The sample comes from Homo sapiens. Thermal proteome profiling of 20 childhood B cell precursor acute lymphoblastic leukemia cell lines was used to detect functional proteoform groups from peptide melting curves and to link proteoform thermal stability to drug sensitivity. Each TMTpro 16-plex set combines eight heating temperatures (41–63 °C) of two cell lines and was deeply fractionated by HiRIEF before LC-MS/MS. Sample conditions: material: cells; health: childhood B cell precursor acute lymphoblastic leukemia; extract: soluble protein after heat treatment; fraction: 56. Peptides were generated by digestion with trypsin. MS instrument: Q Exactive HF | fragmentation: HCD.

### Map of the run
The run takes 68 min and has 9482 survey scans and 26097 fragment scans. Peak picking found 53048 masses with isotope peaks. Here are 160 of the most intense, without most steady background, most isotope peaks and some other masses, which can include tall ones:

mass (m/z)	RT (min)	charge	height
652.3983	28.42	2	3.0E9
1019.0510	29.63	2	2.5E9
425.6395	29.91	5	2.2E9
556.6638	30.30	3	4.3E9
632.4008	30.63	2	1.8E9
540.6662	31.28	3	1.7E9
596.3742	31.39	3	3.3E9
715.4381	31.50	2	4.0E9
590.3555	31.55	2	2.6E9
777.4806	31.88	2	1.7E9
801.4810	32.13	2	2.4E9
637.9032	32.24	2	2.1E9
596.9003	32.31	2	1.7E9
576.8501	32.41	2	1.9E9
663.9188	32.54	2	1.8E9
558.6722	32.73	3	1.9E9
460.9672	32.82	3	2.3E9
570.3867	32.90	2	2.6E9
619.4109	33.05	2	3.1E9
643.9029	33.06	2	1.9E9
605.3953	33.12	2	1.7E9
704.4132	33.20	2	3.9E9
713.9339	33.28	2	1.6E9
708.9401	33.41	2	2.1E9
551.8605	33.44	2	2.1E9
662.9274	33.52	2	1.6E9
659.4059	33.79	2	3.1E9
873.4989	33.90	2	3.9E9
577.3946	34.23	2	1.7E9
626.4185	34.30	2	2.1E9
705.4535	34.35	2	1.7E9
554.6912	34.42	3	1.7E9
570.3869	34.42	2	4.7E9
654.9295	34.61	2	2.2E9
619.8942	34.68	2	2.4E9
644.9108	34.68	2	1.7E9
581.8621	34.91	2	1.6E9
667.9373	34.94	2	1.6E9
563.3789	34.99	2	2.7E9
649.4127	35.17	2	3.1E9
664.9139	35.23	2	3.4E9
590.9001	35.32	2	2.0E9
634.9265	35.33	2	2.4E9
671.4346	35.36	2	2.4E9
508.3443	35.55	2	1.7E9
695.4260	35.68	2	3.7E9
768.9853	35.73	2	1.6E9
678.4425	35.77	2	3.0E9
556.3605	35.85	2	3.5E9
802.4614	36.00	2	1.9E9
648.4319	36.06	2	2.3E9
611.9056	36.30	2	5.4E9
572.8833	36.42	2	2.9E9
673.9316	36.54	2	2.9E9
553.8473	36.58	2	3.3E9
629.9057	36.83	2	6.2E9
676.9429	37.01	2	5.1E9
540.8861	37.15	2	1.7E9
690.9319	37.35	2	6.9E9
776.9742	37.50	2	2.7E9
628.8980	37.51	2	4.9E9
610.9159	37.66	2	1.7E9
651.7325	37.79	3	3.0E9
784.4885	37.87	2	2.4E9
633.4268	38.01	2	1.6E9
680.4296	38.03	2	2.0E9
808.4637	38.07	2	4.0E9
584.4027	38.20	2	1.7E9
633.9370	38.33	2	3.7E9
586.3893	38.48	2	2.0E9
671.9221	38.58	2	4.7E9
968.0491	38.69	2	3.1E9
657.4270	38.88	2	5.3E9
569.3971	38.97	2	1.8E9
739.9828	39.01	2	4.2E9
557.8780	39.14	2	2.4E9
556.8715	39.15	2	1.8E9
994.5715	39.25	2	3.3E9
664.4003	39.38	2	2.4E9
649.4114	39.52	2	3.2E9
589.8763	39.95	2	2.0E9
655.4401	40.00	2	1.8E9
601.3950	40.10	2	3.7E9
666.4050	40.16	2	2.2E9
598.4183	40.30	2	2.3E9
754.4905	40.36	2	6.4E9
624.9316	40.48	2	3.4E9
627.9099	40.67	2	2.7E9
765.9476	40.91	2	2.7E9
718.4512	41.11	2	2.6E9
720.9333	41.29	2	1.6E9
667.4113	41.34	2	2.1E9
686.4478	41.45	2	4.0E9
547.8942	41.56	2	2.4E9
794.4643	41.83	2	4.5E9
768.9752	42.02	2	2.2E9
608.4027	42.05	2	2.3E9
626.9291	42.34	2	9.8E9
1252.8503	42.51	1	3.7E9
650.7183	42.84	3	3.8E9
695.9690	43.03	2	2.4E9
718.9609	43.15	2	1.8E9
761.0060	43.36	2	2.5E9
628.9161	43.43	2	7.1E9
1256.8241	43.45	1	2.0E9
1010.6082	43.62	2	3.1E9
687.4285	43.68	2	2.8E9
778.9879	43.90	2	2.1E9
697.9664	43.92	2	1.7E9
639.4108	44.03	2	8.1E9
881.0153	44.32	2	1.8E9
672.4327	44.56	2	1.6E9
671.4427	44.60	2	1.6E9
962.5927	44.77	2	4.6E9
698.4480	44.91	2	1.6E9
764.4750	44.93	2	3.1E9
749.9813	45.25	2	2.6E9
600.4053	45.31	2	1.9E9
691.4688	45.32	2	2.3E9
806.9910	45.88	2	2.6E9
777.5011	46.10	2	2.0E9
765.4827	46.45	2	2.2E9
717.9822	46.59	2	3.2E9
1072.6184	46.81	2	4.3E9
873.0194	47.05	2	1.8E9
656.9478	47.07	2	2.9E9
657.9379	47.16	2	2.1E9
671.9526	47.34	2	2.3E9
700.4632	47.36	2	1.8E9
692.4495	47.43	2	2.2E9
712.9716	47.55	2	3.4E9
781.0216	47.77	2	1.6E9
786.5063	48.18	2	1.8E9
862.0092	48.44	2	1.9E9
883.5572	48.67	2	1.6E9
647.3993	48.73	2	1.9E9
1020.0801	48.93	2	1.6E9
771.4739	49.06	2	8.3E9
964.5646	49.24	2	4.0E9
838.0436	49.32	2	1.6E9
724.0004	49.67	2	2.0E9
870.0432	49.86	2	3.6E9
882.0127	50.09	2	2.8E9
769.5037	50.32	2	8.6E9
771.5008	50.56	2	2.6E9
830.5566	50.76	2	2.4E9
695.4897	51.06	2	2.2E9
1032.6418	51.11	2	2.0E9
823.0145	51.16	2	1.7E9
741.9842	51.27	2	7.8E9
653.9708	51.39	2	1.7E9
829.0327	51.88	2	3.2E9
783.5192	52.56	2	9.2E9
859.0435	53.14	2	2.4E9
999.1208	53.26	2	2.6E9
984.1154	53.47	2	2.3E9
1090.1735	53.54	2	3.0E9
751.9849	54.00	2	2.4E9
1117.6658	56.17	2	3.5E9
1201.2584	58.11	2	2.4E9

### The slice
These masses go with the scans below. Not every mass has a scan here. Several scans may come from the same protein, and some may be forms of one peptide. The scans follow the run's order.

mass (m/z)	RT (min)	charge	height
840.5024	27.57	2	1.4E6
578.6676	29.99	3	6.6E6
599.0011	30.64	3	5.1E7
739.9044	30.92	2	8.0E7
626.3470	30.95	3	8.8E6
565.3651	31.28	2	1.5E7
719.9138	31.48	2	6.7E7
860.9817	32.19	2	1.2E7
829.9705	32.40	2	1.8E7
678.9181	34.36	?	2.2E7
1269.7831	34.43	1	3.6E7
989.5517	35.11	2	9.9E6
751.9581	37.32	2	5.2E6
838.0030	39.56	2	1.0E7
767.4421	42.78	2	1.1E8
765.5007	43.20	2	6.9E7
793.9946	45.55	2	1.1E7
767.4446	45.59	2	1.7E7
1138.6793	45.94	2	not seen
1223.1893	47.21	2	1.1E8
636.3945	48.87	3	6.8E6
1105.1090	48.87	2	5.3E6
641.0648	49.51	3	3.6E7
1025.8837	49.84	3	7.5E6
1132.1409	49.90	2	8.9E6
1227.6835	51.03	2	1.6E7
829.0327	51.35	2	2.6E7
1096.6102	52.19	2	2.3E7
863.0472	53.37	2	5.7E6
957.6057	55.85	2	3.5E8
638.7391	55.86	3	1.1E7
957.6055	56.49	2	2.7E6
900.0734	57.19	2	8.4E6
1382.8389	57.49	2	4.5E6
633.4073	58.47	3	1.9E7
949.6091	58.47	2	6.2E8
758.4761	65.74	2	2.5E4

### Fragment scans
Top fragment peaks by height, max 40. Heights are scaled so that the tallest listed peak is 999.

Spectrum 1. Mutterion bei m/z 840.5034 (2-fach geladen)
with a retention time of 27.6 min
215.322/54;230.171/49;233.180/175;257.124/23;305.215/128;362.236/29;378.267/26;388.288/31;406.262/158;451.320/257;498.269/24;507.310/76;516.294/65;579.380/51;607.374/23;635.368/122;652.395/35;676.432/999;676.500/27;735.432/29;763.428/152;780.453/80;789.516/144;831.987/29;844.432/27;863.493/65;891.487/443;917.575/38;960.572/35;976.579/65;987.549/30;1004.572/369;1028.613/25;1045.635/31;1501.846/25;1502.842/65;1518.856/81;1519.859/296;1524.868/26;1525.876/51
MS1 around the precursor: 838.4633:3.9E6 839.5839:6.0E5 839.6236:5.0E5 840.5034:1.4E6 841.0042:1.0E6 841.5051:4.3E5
Fragment annotation: 451.320 y1, 579.380 y2, 676.432 y3, 789.516 y4, 917.575 y5, 1045.635 y6, 406.262 b1, 507.310 b2, 635.368 b3, 763.428 b4, 891.487 b5, 1004.572 b6, 1028.613 y6-NH3, 987.549 b6-NH3, 378.267 a1, 607.374 a3, 735.432 a4, 863.493 a5, 976.579 a6, 831.987 precursor-NH3 2+, 257.124 internal QQ, 498.269 internal QQQL, 305.215 cleaved tag
Potential peptides: {"(tmtpro)-TTQQQLPQK(tmtpro)": "99%"}
Source protein: Splicing factor 3A subunit 1 (SF3A1, Q15459)

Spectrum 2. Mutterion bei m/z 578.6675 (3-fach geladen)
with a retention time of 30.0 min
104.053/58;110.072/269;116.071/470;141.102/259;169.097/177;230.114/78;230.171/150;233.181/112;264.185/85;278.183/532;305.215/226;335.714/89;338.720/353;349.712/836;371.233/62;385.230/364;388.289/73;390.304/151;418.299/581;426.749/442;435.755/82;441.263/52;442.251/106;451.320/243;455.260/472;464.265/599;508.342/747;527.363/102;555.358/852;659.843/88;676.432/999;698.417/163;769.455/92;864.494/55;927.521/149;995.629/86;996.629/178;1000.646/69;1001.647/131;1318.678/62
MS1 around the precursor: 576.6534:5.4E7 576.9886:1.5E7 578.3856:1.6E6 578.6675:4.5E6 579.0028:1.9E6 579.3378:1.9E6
Fragment annotation: 451.320 y1, 508.342 y2, 676.432 y4, 338.720 y4 2+, 864.494 y6, 418.299 b1, 555.358 b2, 278.183 b2 2+, 698.417 b3, 349.712 b3 2+, 769.455 b4, 385.230 b4 2+, 435.755 b5 2+, 927.521 b6, 464.265 b6 2+, 426.749 b5-H2O 2+, 455.260 b6-H2O 2+, 390.304 a1, 527.363 a2, 141.102 internal PA-CO, 169.097 internal PA, 230.114 internal ATG, 104.053 imm(M), 110.072 imm(H), 305.215 cleaved tag
Potential peptides: {"(tmtpro)-IHE(me)ATGMPAGK(tmtpro)": "90%"}
Source protein: Splicing factor 3A subunit 1 (SF3A1, Q15459)

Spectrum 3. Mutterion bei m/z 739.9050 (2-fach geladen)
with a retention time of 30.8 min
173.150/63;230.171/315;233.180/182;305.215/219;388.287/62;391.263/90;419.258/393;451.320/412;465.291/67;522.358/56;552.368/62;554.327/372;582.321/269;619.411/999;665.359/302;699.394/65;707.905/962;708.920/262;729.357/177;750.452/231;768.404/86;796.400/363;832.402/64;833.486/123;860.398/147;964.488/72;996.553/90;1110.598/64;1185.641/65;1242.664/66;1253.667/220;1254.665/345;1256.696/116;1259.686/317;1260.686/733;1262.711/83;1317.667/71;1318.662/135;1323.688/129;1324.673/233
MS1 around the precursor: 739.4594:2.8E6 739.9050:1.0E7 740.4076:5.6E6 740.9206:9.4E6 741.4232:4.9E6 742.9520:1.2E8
Fragment annotation: 451.320 y1, 522.358 y2, 619.411 y3, 750.452 y4, 419.258 b1, 582.321 b2, 729.357 b3, 860.398 b4, 833.486 y5-CH4SO, 996.553 y6-CH4SO, 665.359 b3-CH4SO, 796.400 b4-CH4SO, 964.488 b6-CH4SO, 391.263 a1, 554.327 a2, 832.402 a4, 707.905 precursor-CH4SO 2+, 305.215 cleaved tag
Potential peptides: {"(tmtpro)-NYM(ox)MPAK(tmtpro)": "99%"}
Source protein: Leucine--tRNA ligase, cytoplasmic (LARS1, Q9P2J5)

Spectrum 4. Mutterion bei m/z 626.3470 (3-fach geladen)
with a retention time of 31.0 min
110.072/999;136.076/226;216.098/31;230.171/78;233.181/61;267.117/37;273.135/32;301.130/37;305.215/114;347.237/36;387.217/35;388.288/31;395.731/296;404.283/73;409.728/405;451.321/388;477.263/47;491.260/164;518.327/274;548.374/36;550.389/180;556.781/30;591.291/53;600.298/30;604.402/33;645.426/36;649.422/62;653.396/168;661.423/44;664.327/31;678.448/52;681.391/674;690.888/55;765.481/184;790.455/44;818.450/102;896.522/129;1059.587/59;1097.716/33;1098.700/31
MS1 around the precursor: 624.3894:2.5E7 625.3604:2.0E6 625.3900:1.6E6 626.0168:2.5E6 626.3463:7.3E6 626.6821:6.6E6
Fragment annotation: 451.321 y1, 550.389 y2, 678.448 y3, 765.481 y4, 896.522 y5, 1059.587 y6, 404.283 b1, 518.327 b2, 681.391 b3, 818.450 b4, 409.728 b4 2+, 491.260 b5 2+, 556.781 b6 2+, 600.298 b7 2+, 664.327 b8 2+, 661.423 y3-NH3, 591.291 b7-H2O 2+, 653.396 a3, 790.455 a4, 216.098 internal SQ, 273.135 internal YH-CO, 301.130 internal YH, 110.072 imm(H), 136.076 imm(Y), 305.215 cleaved tag
Potential peptides: {"(tmtpro)-VNYHYMSQVK(tmtpro)": "99%"}
Source protein: Dual E2 ubiquitin-conjugating enzyme/E3 ubiquitin-protein ligase BIRC6 (BIRC6, Q9NR09)

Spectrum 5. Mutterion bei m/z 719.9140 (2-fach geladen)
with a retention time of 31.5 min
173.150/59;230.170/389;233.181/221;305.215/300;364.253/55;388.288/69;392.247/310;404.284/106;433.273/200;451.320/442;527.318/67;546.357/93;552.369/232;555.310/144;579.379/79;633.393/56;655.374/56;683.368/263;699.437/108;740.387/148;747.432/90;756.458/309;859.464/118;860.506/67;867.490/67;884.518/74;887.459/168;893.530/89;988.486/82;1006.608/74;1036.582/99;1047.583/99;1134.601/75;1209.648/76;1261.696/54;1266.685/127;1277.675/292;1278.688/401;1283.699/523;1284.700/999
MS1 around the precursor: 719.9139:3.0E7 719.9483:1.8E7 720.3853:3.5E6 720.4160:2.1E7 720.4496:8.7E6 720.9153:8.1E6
Fragment annotation: 451.320 y1, 552.369 y2, 699.437 y3, 756.458 y4, 884.518 y5, 1047.583 y6, 392.247 b1, 555.310 b2, 683.368 b3, 740.387 b4, 887.459 b5, 867.490 y5-NH3, 364.253 a1, 527.318 a2, 655.374 a3, 859.464 a5, 305.215 cleaved tag
Potential peptides: {"(tmtpro)-SYQGFTK(tmtpro)": "99%"}
Source protein: Leucine--tRNA ligase, cytoplasmic (LARS1, Q9P2J5)

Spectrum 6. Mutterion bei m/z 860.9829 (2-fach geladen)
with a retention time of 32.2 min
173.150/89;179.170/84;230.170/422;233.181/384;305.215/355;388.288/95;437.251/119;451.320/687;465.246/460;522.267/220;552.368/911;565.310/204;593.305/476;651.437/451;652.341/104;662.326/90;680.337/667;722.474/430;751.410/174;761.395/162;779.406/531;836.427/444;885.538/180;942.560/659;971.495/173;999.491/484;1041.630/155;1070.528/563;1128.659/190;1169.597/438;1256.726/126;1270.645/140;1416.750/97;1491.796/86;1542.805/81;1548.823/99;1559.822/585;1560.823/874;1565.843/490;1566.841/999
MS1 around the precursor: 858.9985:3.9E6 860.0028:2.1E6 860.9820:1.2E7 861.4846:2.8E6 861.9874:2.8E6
Fragment annotation: 451.320 y1, 552.368 y2, 651.437 y3, 722.474 y4, 885.538 y5, 942.560 y6, 1041.630 y7, 1128.659 y8, 1256.726 y10, 465.246 b1, 522.267 b2, 593.305 b3, 680.337 b4, 779.406 b5, 836.427 b6, 999.491 b7, 1070.528 b8, 1169.597 b9, 1270.645 b10, 662.326 b4-H2O, 761.395 b5-H2O, 437.251 a1, 565.310 a3, 652.341 a4, 751.410 a5, 971.495 a7, 305.215 cleaved tag
Potential peptides: {"(tmtpro)-C(cam)GASVGYAVTK(tmtpro)": "99%"}
Source protein: Regulator of chromosome condensation (RCC1, P18754)

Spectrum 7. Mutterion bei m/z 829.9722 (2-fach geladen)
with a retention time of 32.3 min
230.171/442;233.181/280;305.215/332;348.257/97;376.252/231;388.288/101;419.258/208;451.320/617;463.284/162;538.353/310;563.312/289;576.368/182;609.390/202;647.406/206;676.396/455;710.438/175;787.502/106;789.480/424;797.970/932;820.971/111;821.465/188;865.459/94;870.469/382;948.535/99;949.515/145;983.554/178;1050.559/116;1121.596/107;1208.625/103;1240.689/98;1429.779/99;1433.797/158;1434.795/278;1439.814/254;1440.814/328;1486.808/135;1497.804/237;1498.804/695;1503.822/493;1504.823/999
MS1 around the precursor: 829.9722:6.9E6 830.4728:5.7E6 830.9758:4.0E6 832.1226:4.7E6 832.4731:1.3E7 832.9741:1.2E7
Fragment annotation: 451.320 y1, 538.353 y2, 609.390 y3, 710.438 y4, 870.469 y5, 983.554 y6, 1240.689 y9, 419.258 b1, 563.312 b3, 676.396 b4, 789.480 b5, 949.515 b6, 1050.559 b7, 1121.596 b8, 1208.625 b9, 820.971 precursor-H2O 2+, 821.465 precursor-NH3 2+, 305.215 cleaved tag
Potential peptides: {"(tmtpro)-NGSLIC(cam)TASK(tmtpro)": "99%"}
Source protein: Coronin-1C (CORO1C, Q9ULV4)

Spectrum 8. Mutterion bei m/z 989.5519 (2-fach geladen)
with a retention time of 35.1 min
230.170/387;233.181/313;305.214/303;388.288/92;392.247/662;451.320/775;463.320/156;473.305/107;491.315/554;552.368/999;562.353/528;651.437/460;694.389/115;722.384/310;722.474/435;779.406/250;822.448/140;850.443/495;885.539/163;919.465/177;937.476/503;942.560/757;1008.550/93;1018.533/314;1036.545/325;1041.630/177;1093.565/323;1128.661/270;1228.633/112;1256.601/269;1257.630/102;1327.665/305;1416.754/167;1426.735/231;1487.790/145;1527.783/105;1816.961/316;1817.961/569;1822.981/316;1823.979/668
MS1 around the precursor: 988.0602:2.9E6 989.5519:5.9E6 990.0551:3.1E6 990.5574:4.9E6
Relative to scan 6, the neutral mass is about 257.14 Da heavier. Recurring here: scan 6's y1, y2, y3, y4, y5, y6, y7 and y8. Shifted by that mass: scan 6's b1 to 722.384 (b4 here), b2 to 779.406 (b5 here), b3 to 850.443 (b6 here), b4 to 937.476 (b7 here), b5 to 1036.545 (b8 here).
Fragment annotation: 451.320 y1, 552.368 y2, 651.437 y3, 722.474 y4, 885.539 y5, 942.560 y6, 1041.630 y7, 1128.661 y8, 1416.754 y11, 1487.790 y12, 392.247 b1, 491.315 b2, 562.353 b3, 722.384 b4, 779.406 b5, 850.443 b6, 937.476 b7, 1036.545 b8, 1093.565 b9, 1327.665 b11, 1426.735 b12, 1527.783 b13, 473.305 b2-H2O, 919.465 b7-H2O, 1018.533 b8-H2O, 463.320 a2, 694.389 a4, 822.448 a6, 1008.550 a8, 305.214 cleaved tag
Potential peptides: {"(tmtpro)-SVAC(cam)GASVGYAVTK(tmtpro)": "99%"}
Source protein: Regulator of chromosome condensation (RCC1, P18754)

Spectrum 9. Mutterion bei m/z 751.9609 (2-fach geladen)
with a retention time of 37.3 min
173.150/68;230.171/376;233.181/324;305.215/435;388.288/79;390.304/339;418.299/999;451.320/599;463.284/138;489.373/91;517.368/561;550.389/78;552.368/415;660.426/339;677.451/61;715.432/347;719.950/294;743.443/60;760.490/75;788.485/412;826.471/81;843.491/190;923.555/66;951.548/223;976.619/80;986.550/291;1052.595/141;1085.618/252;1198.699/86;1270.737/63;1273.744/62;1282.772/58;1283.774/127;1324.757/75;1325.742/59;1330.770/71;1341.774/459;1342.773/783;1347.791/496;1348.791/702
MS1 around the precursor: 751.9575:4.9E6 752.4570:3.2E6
Fragment annotation: 451.320 y1, 552.368 y2, 715.432 y3, 843.491 y4, 986.550 y5, 1085.618 y6, 418.299 b1, 517.368 b2, 660.426 b3, 788.485 b4, 951.548 b5, 1052.595 b6, 826.471 y4-NH3, 390.304 a1, 489.373 a2, 760.490 a4, 923.555 a5, 743.443 precursor-NH3 2+, 305.215 cleaved tag
Potential peptides: {"(tmtpro)-LVE(me)QYTK(tmtpro)": "90%"}
Source protein: Splicing factor 3A subunit 1 (SF3A1, Q15459)

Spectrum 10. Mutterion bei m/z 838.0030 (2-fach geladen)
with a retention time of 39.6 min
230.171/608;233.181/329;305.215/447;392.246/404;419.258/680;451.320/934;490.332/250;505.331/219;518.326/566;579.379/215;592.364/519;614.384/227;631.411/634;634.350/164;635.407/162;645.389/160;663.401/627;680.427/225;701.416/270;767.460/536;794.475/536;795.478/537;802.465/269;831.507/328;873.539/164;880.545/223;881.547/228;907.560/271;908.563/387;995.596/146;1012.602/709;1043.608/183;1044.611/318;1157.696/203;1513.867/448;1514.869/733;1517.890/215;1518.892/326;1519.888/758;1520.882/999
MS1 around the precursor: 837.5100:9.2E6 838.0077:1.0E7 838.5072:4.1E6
Fragment annotation: 451.320 y1, 614.384 y2, 701.416 y3, 802.465 y4, 1012.602 y6, 392.246 b1, 505.331 b2, 592.364 b3, 663.401 b4, 873.539 b6, 645.389 b4-H2O, 1043.608 b8-H2O, 635.407 a4, 305.215 cleaved tag
Potential peptides: {"(tmtpro)-SLSAPLTSYK(tmtpro)": "99%"}
Source protein: Leucine--tRNA ligase, cytoplasmic (LARS1, Q9P2J5)

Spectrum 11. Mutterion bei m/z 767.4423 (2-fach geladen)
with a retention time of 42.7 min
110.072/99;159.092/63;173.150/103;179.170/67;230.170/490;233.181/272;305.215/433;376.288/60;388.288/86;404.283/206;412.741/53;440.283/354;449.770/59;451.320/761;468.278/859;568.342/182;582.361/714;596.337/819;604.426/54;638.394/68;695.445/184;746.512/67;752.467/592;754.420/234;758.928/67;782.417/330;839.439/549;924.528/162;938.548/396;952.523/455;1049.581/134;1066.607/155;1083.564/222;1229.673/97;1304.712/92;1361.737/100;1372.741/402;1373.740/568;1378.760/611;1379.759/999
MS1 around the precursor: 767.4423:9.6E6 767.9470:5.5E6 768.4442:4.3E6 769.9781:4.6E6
Fragment annotation: 451.320 y1, 582.361 y2, 695.445 y3, 752.467 y4, 938.548 y5, 1066.607 y6, 468.278 b1, 596.337 b2, 782.417 b3, 839.439 b4, 952.523 b5, 1083.564 b6, 1049.581 y6-NH3, 440.283 a1, 568.342 a2, 754.420 a3, 924.528 a5, 758.928 precursor-NH3 2+, 159.092 imm(W), 305.215 cleaved tag
Potential peptides: {"(tmtpro)-YQWGIMK(tmtpro)": "99%"}
Source protein: Leucine--tRNA ligase, cytoplasmic (LARS1, Q9P2J5)

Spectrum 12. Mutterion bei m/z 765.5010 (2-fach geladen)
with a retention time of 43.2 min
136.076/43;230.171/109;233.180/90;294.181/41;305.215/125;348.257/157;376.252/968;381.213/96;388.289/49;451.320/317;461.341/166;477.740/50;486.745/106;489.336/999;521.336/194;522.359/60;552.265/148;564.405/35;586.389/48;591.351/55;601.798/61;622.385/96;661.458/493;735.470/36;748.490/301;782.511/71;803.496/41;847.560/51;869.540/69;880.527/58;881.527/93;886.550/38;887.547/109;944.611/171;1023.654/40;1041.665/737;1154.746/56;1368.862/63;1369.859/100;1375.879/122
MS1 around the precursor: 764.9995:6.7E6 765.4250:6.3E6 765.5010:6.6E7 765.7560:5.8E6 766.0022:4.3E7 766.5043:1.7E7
Fragment annotation: 451.320 y1, 564.405 y2, 661.458 y3, 748.490 y4, 847.560 y5, 944.611 y6, 1041.665 y7, 521.336 y7 2+, 1154.746 y8, 376.252 b1, 489.336 b2, 586.389 b3, 782.511 b5, 869.540 b6, 1023.654 y7-H2O, 348.257 a1, 461.341 a2, 294.181 internal PPV, 381.213 internal PPVS, 591.351 internal PPVSPL, 305.215 cleaved tag
Potential peptides: {"(tmtpro)-ALPPVSPLK(tmtpro)": "99%"}
Source protein: Eukaryotic translation initiation factor 4 gamma 1 (EIF4G1, Q04637)

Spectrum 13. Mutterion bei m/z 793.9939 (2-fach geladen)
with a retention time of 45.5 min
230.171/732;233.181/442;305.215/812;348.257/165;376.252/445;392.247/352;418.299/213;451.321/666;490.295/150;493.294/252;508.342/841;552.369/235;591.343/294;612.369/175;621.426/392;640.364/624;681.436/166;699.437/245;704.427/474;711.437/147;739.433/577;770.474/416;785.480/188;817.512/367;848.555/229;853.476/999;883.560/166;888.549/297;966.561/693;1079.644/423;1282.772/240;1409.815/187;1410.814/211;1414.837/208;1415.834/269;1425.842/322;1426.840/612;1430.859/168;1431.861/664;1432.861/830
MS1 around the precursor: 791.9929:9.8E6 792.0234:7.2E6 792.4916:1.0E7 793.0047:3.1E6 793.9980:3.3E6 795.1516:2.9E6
Fragment annotation: 451.321 y1, 552.369 y2, 699.437 y3, 770.474 y4, 883.560 y5, 376.252 b1, 490.295 b2, 591.343 b3, 704.427 b4, 817.512 b5, 888.549 b6, 348.257 a1, 785.480 precursor-NH3 2+, 305.215 cleaved tag
Potential peptides: {"(tmtpro)-ANTLIAFTK(tmtpro)": "99%"}
Source protein: Mediator of RNA polymerase II transcription subunit 14 (MED14, O60244)

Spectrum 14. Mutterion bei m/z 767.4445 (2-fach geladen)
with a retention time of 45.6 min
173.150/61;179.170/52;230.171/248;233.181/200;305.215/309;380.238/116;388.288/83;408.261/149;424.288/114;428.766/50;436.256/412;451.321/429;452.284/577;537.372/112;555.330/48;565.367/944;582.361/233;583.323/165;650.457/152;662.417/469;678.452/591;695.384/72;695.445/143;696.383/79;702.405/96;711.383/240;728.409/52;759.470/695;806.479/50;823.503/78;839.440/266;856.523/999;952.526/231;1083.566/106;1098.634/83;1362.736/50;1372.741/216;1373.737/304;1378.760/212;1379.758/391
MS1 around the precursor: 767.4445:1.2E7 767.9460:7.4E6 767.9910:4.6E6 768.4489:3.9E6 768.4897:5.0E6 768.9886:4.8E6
Fragment annotation: 451.321 y1, 582.361 y2, 695.445 y3, 823.503 y4, 1098.634 y6, 436.256 b1, 583.323 b2, 711.383 b3, 839.440 b4, 952.526 b5, 1083.566 b6, 806.479 y4-NH3, 408.261 a1, 555.330 a2, 305.215 cleaved tag
Potential peptides: {"(tmtpro)-MFQQLMK(tmtpro)": "99%"}
Source protein: Eukaryotic translation initiation factor 4 gamma 1 (EIF4G1, Q04637)

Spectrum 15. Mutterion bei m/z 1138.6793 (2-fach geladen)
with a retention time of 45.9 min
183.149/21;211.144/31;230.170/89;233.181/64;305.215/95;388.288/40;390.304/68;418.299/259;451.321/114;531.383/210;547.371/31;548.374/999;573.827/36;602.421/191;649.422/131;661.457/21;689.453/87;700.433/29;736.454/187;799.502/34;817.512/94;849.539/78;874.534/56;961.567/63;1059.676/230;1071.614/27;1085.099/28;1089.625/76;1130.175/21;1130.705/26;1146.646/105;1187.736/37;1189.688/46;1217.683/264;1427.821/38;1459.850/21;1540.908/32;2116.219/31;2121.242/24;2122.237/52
Fragment annotation: 451.321 y1, 548.374 y2, 649.422 y3, 736.454 y4, 849.539 y5, 1059.676 y7, 1130.705 y8, 1187.736 y9, 1459.850 y12, 418.299 b1, 531.383 b2, 602.421 b3, 689.453 b4, 817.512 b5, 874.534 b6, 961.567 b7, 1089.625 b8, 1146.646 b9, 1217.683 b10, 1427.821 b12, 1540.908 b13, 799.502 b5-H2O, 1071.614 b8-H2O, 390.304 a1, 661.457 a4, 1189.688 a10, 1130.175 precursor-NH3 2+, 183.149 internal PL-CO, 211.144 internal PL, 305.215 cleaved tag
Potential peptides: {"(tmtpro)-LLASQGSQGAPLLSTPK(tmtpro)": "99%"}
Source protein: Kinesin-like protein KIF22 (KIF22, Q14807)

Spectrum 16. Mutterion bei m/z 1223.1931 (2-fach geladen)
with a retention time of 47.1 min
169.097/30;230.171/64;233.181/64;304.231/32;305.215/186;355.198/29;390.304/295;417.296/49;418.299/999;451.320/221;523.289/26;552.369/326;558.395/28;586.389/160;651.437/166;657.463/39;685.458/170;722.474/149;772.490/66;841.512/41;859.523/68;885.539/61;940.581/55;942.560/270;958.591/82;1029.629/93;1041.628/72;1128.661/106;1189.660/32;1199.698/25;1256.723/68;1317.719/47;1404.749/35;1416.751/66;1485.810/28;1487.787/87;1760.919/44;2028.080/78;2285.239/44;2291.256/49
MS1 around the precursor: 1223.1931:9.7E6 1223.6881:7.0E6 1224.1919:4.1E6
Against scan 8, the neutral mass is about 467.28 Da heavier. The peaks in common include that scan's y3, y4, y5, y6, y7, y8, y11 and y12. Shifted by that mass: scan 8's b1 to 859.523 (b6 here), b2 to 958.591 (b7 here), b3 to 1029.629 (b8 here), b4 to 1189.660 (b9 here), b6 to 1317.719 (b11 here).
Fragment annotation: 451.320 y1, 552.369 y2, 651.437 y3, 722.474 y4, 885.539 y5, 942.560 y6, 1041.628 y7, 1128.661 y8, 1199.698 y9, 1256.723 y10, 1416.751 y11, 1487.787 y12, 1760.919 y15, 2028.080 y18, 418.299 b1, 586.389 b3, 685.458 b4, 772.490 b5, 859.523 b6, 958.591 b7, 1029.629 b8, 1189.660 b9, 1317.719 b11, 1404.749 b12, 841.512 b6-H2O, 940.581 b7-H2O, 1485.810 b13-H2O, 390.304 a1, 558.395 a3, 657.463 a4, 169.097 internal PA, 355.198 internal PAVS, 305.215 cleaved tag
Potential peptides: {"(tmtpro)-LPAVSSVAC(cam)GASVGYAVTK(tmtpro)": "99%"}
Source protein: Regulator of chromosome condensation (RCC1, P18754)

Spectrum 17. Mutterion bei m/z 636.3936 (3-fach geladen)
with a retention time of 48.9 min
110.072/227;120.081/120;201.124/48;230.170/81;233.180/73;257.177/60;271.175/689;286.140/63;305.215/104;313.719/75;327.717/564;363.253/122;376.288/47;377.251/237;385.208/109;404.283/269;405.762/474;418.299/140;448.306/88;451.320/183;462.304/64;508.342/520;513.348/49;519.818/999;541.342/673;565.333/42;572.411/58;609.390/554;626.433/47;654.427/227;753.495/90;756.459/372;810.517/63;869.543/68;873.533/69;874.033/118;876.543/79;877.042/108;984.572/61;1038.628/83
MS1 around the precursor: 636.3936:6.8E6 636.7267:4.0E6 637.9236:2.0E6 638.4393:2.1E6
Fragment annotation: 451.320 y1, 508.342 y2, 609.390 y3, 756.459 y4, 869.543 y5, 984.572 y6, 404.283 b1, 541.342 b2, 271.175 b2 2+, 654.427 b3, 327.717 b3 2+, 753.495 b4, 377.251 b4 2+, 810.517 b5, 405.762 b5 2+, 462.304 b6 2+, 1038.628 b7, 519.818 b7 2+, 376.288 a1, 513.348 a2, 626.433 a3, 286.140 internal GID, 385.208 internal VGID, 110.072 imm(H), 120.081 imm(F), 305.215 cleaved tag
Potential peptides: {"(tmtpro)-VHLVGIDIFTGK(tmtpro)": "99%"}
Source protein: Eukaryotic translation initiation factor 5A-1 (EIF5A, P63241) (or a close relative)

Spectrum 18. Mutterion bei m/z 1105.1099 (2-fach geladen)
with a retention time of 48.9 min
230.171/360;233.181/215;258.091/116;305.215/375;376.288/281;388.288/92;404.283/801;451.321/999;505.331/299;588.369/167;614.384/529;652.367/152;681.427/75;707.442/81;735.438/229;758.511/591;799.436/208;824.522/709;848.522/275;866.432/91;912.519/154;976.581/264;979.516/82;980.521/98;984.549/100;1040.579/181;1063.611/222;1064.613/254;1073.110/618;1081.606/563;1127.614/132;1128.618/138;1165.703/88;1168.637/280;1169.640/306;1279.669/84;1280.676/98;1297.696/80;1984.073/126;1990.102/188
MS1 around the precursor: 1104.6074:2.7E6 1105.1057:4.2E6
Fragment annotation: 451.321 y1, 614.384 y2, 824.522 y4, 984.549 y5, 1081.606 y6, 1168.637 y7, 404.283 b1, 505.331 b2, 652.367 b3, 799.436 b4, 912.519 b5, 1040.579 b6, 1127.614 b7, 1279.669 y8-NH3, 588.369 b3-CH4SO, 735.438 b4-CH4SO, 848.522 b5-CH4SO, 976.581 b6-CH4SO, 1063.611 b7-CH4SO, 376.288 a1, 258.091 internal PC(cam), 305.215 cleaved tag, 1064.613 b7-CH4SO M+1, 1128.618 b7 M+1, 1169.640 y7 M+1, 1280.676 y8-NH3 M+1
Potential peptides: {"(tmtpro)-VTM(ox)FLQSPC(cam)PLYK(tmtpro) isolated at M+1": "99%"}
Source protein: Dual E2 ubiquitin-conjugating enzyme/E3 ubiquitin-protein ligase BIRC6 (BIRC6, Q9NR09)

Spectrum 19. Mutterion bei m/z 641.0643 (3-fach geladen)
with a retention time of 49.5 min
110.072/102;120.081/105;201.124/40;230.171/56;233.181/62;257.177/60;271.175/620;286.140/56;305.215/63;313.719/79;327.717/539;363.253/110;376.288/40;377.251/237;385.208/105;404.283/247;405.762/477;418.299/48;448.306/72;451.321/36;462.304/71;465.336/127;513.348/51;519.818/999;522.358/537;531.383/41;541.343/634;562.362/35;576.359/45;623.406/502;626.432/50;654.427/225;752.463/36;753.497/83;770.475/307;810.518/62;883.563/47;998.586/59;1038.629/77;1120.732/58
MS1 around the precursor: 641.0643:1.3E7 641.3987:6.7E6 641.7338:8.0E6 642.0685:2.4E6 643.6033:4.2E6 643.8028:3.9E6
Fragment annotation: no assignments
Potential peptides: no reliable match

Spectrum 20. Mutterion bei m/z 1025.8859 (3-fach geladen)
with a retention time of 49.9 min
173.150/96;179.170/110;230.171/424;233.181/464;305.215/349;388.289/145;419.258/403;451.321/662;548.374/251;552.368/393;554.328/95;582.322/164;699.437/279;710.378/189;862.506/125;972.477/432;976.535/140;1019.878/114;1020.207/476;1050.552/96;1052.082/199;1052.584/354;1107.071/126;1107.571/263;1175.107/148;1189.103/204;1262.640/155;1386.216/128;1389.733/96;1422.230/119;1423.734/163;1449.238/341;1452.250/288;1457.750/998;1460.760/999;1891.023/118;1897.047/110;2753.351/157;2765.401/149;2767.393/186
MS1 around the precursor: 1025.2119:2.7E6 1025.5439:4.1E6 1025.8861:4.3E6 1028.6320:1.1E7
Fragment annotation: 451.321 y1, 552.368 y2, 699.437 y3, 862.506 y4, 976.535 y5, 419.258 b1, 582.322 b2, 710.378 b3, 972.477 b5, 554.328 a2, 305.215 cleaved tag
Potential peptides: {"(tmtpro)-NYQFDFLRPQHSLFNYFTK(tmtpro) isolated at M+2": "60%", "(tmtpro)-NYQFDFLRPQ(deam)HSLFNYFTK(tmtpro) isolated at M+1": "25%", "(tmtpro)-NYQFDFLRPQHSLFN(deam)YFTK(tmtpro) isolated at M+1": "15%"}
The extra dalton could be deamidation or an isotope peak.
Source protein: Splicing factor 3A subunit 1 (SF3A1, Q15459)

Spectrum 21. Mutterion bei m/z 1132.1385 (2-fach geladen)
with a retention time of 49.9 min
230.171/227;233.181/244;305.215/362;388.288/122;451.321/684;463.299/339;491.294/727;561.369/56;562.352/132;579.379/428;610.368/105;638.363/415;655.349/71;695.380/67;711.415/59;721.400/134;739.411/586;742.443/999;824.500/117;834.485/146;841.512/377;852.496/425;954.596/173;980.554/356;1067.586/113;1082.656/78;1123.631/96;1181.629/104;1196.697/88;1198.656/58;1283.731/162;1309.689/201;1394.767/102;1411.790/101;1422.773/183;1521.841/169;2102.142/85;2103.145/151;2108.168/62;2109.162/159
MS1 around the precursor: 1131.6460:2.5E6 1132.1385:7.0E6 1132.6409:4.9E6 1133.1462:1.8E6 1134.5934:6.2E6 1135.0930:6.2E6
Fragment annotation: 451.321 y1, 579.379 y2, 742.443 y3, 841.512 y4, 954.596 y5, 1082.656 y6, 1196.697 y7, 1283.731 y8, 1411.790 y9, 491.294 b1, 638.363 b2, 739.411 b3, 852.496 b4, 980.554 b5, 1067.586 b6, 1181.629 b7, 1309.689 b8, 1422.773 b9, 1521.841 b10, 561.369 y2-H2O, 562.352 y2-NH3, 1394.767 y9-NH3, 721.400 b3-H2O, 834.485 b4-H2O, 463.299 a1, 610.368 a2, 711.415 a3, 824.500 a4, 1123.631 precursor-NH3 2+, 305.215 cleaved tag
Potential peptides: {"(tmtpro)-WFTIQSNQLVYQK(tmtpro)": "99%"}
Source protein: Arf-GAP with coiled-coil, ANK repeat and PH domain-containing protein 1 (ACAP1, Q15027)

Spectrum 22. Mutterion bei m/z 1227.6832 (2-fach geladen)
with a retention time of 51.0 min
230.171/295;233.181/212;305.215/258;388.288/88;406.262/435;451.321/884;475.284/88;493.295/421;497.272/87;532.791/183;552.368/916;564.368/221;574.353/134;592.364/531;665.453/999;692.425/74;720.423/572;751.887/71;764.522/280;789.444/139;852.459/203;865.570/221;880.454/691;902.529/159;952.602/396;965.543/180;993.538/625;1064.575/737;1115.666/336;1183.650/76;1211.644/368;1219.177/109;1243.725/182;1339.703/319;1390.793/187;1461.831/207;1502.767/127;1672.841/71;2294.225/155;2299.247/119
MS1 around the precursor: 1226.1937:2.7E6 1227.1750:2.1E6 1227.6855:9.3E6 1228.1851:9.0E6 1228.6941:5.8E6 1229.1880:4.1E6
Fragment annotation: 451.321 y1, 552.368 y2, 665.453 y3, 764.522 y4, 865.570 y5, 952.602 y6, 1115.666 y7, 1243.725 y8, 1390.793 y9, 1461.831 y10, 406.262 b1, 493.295 b2, 592.364 b3, 720.423 b4, 880.454 b5, 993.538 b6, 1064.575 b7, 1211.644 b8, 1339.703 b9, 1502.767 b10, 475.284 b2-H2O, 574.353 b3-H2O, 1672.841 b12-H2O, 564.368 a3, 692.425 a4, 852.459 a5, 965.543 a6, 1183.650 a8, 1219.177 precursor-NH3 2+, 305.215 cleaved tag
Potential peptides: {"(tmtpro)-TSVQC(cam)IAFQYSTVLTK(tmtpro)": "99%"}
Source protein: Protein NEDD1 (NEDD1, Q8NHV4)

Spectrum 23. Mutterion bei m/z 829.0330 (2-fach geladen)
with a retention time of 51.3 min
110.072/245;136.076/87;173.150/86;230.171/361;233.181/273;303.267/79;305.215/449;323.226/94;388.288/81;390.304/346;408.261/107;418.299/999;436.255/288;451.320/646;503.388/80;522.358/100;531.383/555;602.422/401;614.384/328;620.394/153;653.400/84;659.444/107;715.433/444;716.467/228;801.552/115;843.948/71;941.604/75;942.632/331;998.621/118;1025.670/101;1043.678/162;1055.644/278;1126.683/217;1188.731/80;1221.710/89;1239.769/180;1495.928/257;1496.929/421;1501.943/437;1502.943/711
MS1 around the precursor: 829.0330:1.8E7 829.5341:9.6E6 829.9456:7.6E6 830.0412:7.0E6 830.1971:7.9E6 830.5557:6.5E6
Fragment annotation: 451.320 y1, 614.384 y2, 715.433 y3, 941.604 y5, 998.621 y6, 1055.644 y7, 1126.683 y8, 1239.769 y9, 418.299 b1, 531.383 b2, 602.422 b3, 659.444 b4, 716.467 b5, 942.632 b7, 1043.678 b8, 1025.670 b8-H2O, 1188.731 b9-H2O, 390.304 a1, 503.388 a2, 136.076 imm(Y), 305.215 cleaved tag
Potential peptides: {"(tmtpro)-LLAGGLLTYK(tmtpro)": "99%"}
Source protein: Dual E2 ubiquitin-conjugating enzyme/E3 ubiquitin-protein ligase BIRC6 (BIRC6, Q9NR09)

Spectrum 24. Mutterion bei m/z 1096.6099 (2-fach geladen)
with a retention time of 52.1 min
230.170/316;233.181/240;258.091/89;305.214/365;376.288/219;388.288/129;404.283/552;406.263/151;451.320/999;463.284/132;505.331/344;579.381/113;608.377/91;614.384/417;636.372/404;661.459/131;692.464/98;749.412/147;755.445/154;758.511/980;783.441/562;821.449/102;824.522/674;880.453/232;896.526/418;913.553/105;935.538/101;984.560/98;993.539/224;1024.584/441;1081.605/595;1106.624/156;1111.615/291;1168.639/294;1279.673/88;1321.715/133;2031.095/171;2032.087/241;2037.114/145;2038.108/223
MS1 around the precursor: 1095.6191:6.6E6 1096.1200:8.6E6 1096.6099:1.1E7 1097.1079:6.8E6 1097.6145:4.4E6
Fragment annotation: 451.320 y1, 614.384 y2, 824.522 y4, 984.560 y5, 1081.605 y6, 1168.639 y7, 404.283 b1, 505.331 b2, 636.372 b3, 783.441 b4, 896.526 b5, 1024.584 b6, 1111.615 b7, 1279.673 y8-NH3, 376.288 a1, 608.377 a3, 755.445 a4, 258.091 internal PC(cam), 305.214 cleaved tag
Potential peptides: {"(tmtpro)-VTMFLQSPC(cam)PLYK(tmtpro)": "99%"}
Source protein: Dual E2 ubiquitin-conjugating enzyme/E3 ubiquitin-protein ligase BIRC6 (BIRC6, Q9NR09)

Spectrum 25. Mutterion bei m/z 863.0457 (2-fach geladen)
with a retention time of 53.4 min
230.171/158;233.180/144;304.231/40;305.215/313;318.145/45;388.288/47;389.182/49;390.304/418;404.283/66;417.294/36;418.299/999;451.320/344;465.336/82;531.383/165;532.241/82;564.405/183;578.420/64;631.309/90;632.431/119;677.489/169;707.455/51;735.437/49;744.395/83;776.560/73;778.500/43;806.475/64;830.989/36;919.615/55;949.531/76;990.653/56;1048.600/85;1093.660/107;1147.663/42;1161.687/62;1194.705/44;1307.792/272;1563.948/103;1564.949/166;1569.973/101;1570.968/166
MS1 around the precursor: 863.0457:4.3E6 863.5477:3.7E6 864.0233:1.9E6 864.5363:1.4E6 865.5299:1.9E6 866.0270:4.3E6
Fragment annotation: 451.320 y1, 564.405 y2, 677.489 y3, 776.560 y4, 919.615 y5, 990.653 y6, 1307.792 y9, 418.299 b1, 735.437 b4, 806.475 b5, 949.531 b6, 1048.600 b7, 1161.687 b8, 390.304 a1, 318.145 internal PGY, 389.182 internal PGYA, 532.241 internal PGYAE(me), 631.309 internal PGYAE(me)V, 305.215 cleaved tag
Potential peptides: {"(tmtpro)-LPGYAE(me)VLLK(tmtpro)": "90%"}
Source protein: Dual E2 ubiquitin-conjugating enzyme/E3 ubiquitin-protein ligase BIRC6 (BIRC6, Q9NR09)

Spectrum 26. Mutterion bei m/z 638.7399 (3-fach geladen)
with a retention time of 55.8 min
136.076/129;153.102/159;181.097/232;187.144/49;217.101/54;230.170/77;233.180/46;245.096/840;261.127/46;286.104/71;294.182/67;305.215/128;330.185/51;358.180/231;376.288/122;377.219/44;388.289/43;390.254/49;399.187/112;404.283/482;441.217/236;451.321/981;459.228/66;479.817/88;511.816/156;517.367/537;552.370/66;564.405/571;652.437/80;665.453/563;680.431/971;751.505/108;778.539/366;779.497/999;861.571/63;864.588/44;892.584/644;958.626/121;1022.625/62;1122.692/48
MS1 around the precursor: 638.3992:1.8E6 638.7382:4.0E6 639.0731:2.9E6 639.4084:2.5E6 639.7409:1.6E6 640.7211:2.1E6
Fragment annotation: 451.321 y1, 564.405 y2, 665.453 y3, 778.539 y4, 1022.625 y6, 511.816 y6 2+, 404.283 b1, 517.367 b2, 680.431 b3, 779.497 b4, 892.584 b5, 861.571 y5-CH4SO, 958.626 y6-CH4SO, 479.817 y6-CH4SO 2+, 376.288 a1, 652.437 a3, 751.505 a4, 864.588 a5, 217.101 internal PM(ox)-CO, 245.096 internal PM(ox), 261.127 internal M(ox)L, 358.180 internal LPM(ox), 459.228 internal PM(ox)LT, 136.076 imm(Y), 305.215 cleaved tag
Potential peptides: {"(tmtpro)-VIYVLPM(ox)LTIK(tmtpro)": "99%"}
Source protein: Leucine--tRNA ligase, cytoplasmic (LARS1, Q9P2J5)

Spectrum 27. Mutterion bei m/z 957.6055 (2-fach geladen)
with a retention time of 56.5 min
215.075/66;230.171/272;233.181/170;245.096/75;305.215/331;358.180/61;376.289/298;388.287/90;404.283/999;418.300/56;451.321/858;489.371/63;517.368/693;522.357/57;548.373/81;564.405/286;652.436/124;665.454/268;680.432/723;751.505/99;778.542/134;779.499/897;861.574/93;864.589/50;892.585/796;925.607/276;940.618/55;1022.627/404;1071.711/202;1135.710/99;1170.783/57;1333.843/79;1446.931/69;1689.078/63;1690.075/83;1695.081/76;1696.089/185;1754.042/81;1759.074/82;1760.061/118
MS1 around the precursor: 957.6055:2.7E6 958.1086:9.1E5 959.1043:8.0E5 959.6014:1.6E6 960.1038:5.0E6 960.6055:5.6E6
Same neutral mass as scan 26, at another charge. The peaks in common include scan 26's b3, b4, b5, y1, y2, y3, y4 and y6.
Fragment annotation: 451.321 y1, 564.405 y2, 665.454 y3, 778.542 y4, 1022.627 y6, 1135.710 y7, 404.283 b1, 517.368 b2, 680.432 b3, 779.499 b4, 892.585 b5, 861.574 y5-CH4SO, 1071.711 y7-CH4SO, 1170.783 y8-CH4SO, 1333.843 y9-CH4SO, 1446.931 y10-CH4SO, 376.289 a1, 489.371 a2, 652.436 a3, 751.505 a4, 864.589 a5, 925.607 precursor-CH4SO 2+, 245.096 internal PM(ox), 358.180 internal LPM(ox), 305.215 cleaved tag
Potential peptides: {"(tmtpro)-VIYVLPM(ox)LTIK(tmtpro)": "99%"}
Source protein: Leucine--tRNA ligase, cytoplasmic (LARS1, Q9P2J5)

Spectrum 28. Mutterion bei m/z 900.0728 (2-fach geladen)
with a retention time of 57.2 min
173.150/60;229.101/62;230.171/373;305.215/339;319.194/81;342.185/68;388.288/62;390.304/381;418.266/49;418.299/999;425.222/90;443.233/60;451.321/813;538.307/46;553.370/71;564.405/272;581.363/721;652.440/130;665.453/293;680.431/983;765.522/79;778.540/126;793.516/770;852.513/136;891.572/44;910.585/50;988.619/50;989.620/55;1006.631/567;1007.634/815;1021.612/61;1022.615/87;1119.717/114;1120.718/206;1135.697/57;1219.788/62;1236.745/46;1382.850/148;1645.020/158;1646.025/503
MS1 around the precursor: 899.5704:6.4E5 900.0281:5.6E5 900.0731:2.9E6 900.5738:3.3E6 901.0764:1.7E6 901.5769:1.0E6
Compared with scan 27, this peptide measures about 115.07 Da lighter. Recurring here: that scan's y1, y2, y3 and y4.
Fragment annotation: 451.321 y1, 564.405 y2, 665.453 y3, 778.540 y4, 1006.631 y6, 1119.717 y7, 418.299 b1, 581.363 b2, 680.431 b3, 793.516 b4, 1021.612 b6, 988.619 y6-H2O, 390.304 a1, 553.370 a2, 652.440 a3, 765.522 a4, 229.101 internal PM, 342.185 internal LPM, 443.233 internal PMLT, 305.215 cleaved tag, 989.620 y6-H2O M+1
Potential peptides: {"(tmtpro)-IYVLPMLTIK(tmtpro)": "99%"}
Source protein: Leucine--tRNA ligase, cytoplasmic (LARS1, Q9P2J5)

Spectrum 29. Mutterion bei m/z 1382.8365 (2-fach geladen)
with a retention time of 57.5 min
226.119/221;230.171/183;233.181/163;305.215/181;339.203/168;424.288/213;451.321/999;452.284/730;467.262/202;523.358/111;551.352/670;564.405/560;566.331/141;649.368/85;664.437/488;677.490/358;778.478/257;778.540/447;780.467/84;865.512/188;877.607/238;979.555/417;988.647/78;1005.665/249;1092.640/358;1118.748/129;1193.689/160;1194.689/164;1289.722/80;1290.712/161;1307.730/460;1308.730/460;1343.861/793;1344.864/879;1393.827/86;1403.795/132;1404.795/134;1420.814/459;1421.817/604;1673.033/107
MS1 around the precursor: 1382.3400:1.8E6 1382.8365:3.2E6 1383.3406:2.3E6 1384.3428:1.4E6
Fragment annotation: 451.321 y1, 564.405 y2, 677.490 y3, 778.540 y4, 877.607 y5, 1005.665 y6, 1118.748 y7, 1343.861 y9, 452.284 b1, 551.352 b2, 664.437 b3, 778.478 b4, 865.512 b5, 979.555 b6, 1092.640 b7, 1193.689 b8, 1307.730 b9, 1420.814 b10, 988.647 y6-NH3, 1289.722 b9-H2O, 1290.712 b9-NH3, 1403.795 b10-NH3, 424.288 a1, 523.358 a2, 226.119 internal PQ, 339.203 internal IPQ, 467.262 internal PQIQ, 566.331 internal PQIQV, 305.215 cleaved tag, 1194.689 b8 M+1, 1308.730 b9 M+1, 1344.864 y9 M+1, 1404.795 b10-NH3 M+1, 1421.817 b10 M+1
Potential peptides: {"(tmtpro)-FVLNSNITNIPQIQVTLLK(tmtpro) isolated at M+1": "85%"}
Source protein: Dual E2 ubiquitin-conjugating enzyme/E3 ubiquitin-protein ligase BIRC6 (BIRC6, Q9NR09)

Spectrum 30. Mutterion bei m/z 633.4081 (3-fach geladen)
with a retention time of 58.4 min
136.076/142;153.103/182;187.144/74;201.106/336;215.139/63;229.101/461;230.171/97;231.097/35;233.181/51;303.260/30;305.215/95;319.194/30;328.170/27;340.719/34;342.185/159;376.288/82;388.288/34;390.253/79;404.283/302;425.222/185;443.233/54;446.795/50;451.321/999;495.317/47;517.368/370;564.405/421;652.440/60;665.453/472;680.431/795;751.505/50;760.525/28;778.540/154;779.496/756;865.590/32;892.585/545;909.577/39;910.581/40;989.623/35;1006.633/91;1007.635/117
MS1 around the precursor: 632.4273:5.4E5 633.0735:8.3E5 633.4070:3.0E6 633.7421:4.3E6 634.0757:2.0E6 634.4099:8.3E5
Against scan 27, the neutral mass is about 15.99 Da lighter. Recurring here: that scan's b2, b3, b4, b5, y1, y2, y3 and y4. Moved by the same mass: scan 27's y6 to 1006.633.
Fragment annotation: 451.321 y1, 564.405 y2, 665.453 y3, 778.540 y4, 909.577 y5, 1006.633 y6, 404.283 b1, 517.368 b2, 680.431 b3, 779.496 b4, 892.585 b5, 760.525 y4-H2O, 376.288 a1, 652.440 a3, 751.505 a4, 187.144 internal LT-CO, 201.106 internal PM-CO, 215.139 internal LT, 229.101 internal PM, 342.185 internal LPM, 443.233 internal PMLT, 136.076 imm(Y), 305.215 cleaved tag, 910.581 y5 M+1
Potential peptides: {"(tmtpro)-VIYVLPMLTIK(tmtpro)": "99%"}
Source protein: Leucine--tRNA ligase, cytoplasmic (LARS1, Q9P2J5)

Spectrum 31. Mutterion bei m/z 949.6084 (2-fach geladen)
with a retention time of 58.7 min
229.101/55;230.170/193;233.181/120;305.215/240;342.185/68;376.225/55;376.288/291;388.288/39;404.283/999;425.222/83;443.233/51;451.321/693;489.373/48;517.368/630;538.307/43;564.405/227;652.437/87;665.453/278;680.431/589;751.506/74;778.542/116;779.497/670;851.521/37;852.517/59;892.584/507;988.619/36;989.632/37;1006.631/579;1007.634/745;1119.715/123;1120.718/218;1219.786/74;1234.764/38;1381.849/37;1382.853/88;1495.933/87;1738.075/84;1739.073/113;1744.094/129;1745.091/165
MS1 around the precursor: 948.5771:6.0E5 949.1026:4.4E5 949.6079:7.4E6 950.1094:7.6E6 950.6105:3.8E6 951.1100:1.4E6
Same neutral mass as scan 30, at another charge and at about the same time. Shared peaks include scan 30's b3, b4, b5, y1, y2, y3, y4 and y6.
Fragment annotation: 451.321 y1, 564.405 y2, 665.453 y3, 778.542 y4, 1006.631 y6, 1119.715 y7, 1381.849 y9, 404.283 b1, 517.368 b2, 680.431 b3, 779.497 b4, 892.584 b5, 989.632 b6, 988.619 y6-H2O, 376.288 a1, 489.373 a2, 652.437 a3, 751.506 a4, 229.101 internal PM, 342.185 internal LPM, 376.225 internal IYV, 443.233 internal PMLT, 305.215 cleaved tag
Potential peptides: {"(tmtpro)-VIYVLPMLTIK(tmtpro)": "99%"}
Source protein: Leucine--tRNA ligase, cytoplasmic (LARS1, Q9P2J5)

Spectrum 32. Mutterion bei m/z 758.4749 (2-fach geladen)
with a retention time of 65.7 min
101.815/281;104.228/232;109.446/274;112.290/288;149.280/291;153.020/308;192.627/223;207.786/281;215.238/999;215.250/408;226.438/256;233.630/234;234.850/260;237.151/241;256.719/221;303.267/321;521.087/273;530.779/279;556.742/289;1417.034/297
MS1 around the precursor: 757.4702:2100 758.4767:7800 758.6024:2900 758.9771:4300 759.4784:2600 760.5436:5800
Fragment annotation: no assignments
Potential peptides: none found

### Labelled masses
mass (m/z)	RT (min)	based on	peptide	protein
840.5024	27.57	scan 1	(tmtpro)-TTQQQLPQK(tmtpro)	SF3A1
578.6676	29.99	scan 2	(tmtpro)-IHE(me)ATGMPAGK(tmtpro)	SF3A1
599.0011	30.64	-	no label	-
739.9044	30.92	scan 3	(tmtpro)-NYM(ox)MPAK(tmtpro)	LARS1
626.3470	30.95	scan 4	(tmtpro)-VNYHYMSQVK(tmtpro)	BIRC6
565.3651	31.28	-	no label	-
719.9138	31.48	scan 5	(tmtpro)-SYQGFTK(tmtpro)	LARS1
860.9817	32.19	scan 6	(tmtpro)-C(cam)GASVGYAVTK(tmtpro)	RCC1
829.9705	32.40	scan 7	(tmtpro)-NGSLIC(cam)TASK(tmtpro)	CORO1C
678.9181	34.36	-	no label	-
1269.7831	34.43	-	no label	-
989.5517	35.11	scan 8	(tmtpro)-SVAC(cam)GASVGYAVTK(tmtpro)	RCC1
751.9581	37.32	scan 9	(tmtpro)-LVE(me)QYTK(tmtpro)	SF3A1
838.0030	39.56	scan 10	(tmtpro)-SLSAPLTSYK(tmtpro)	LARS1
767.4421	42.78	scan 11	(tmtpro)-YQWGIMK(tmtpro)	LARS1
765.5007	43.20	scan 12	(tmtpro)-ALPPVSPLK(tmtpro)	EIF4G1
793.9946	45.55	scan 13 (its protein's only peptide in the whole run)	(tmtpro)-ANTLIAFTK(tmtpro)	MED14 (rests on one peptide)
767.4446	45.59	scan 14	(tmtpro)-MFQQLMK(tmtpro)	EIF4G1
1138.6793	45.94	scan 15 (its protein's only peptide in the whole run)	(tmtpro)-LLASQGSQGAPLLSTPK(tmtpro)	KIF22 (rests on one peptide)
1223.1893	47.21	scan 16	(tmtpro)-LPAVSSVAC(cam)GASVGYAVTK(tmtpro)	RCC1
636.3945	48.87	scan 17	(tmtpro)-VHLVGIDIFTGK(tmtpro)	EIF5A (or a close relative)
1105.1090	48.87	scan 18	(tmtpro)-VTM(ox)FLQSPC(cam)PLYK(tmtpro) isolated at M+1	BIRC6
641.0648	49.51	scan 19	no label	-
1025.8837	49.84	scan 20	(tmtpro)-NYQFDFLRPQHSLFNYFTK(tmtpro) isolated at M+2 (uncertain)	SF3A1
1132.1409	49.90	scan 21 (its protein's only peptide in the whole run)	(tmtpro)-WFTIQSNQLVYQK(tmtpro)	ACAP1 (rests on one peptide)
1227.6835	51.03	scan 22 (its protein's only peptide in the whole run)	(tmtpro)-TSVQC(cam)IAFQYSTVLTK(tmtpro)	NEDD1 (rests on one peptide)
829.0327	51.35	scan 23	(tmtpro)-LLAGGLLTYK(tmtpro)	BIRC6
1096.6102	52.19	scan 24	(tmtpro)-VTMFLQSPC(cam)PLYK(tmtpro)	BIRC6
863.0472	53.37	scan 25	(tmtpro)-LPGYAE(me)VLLK(tmtpro)	BIRC6
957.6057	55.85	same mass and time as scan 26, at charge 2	(tmtpro)-VIYVLPM(ox)LTIK(tmtpro)	LARS1
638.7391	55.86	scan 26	(tmtpro)-VIYVLPM(ox)LTIK(tmtpro)	LARS1
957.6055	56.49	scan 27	(tmtpro)-VIYVLPM(ox)LTIK(tmtpro)	LARS1
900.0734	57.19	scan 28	(tmtpro)-IYVLPMLTIK(tmtpro)	LARS1
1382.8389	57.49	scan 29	(tmtpro)-FVLNSNITNIPQIQVTLLK(tmtpro) isolated at M+1	BIRC6
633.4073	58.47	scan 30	(tmtpro)-VIYVLPMLTIK(tmtpro)	LARS1
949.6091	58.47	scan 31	(tmtpro)-VIYVLPMLTIK(tmtpro)	LARS1
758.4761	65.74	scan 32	no label	-

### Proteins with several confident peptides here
- Scans 1, 2, 9 and 20: 4 peptides of Splicing factor 3A subunit 1 (SF3A1, Q15459). These scans cover residues 123-131, 192-217 and 744-754 of its 793 residues.
- Scans 3, 5, 10, 11, 26, 27, 28, 30 and 31: 6 peptides of Leucine--tRNA ligase, cytoplasmic (LARS1, Q9P2J5). These scans cover residues 156-162, 335-341, 361-381 and 915-921 of its 1176 residues.
- Scans 4, 18, 23, 24, 25 and 29: 5 peptides of Dual E2 ubiquitin-conjugating enzyme/E3 ubiquitin-protein ligase BIRC6 (BIRC6, Q9NR09). These scans cover residues 567-576, 1108-1126, 3822-3834, 4167-4176 and 4555-4564 of its 4857 residues.
- Scans 6, 8 and 16: 3 peptides of Regulator of chromosome condensation (RCC1, P18754). These scans cover residues 344-362 of its 421 residues.
- Scans 12 and 14: 2 peptides of Eukaryotic translation initiation factor 4 gamma 1 (EIF4G1, Q04637). These scans cover residues 775-781 and 1226-1234 of its 1599 residues.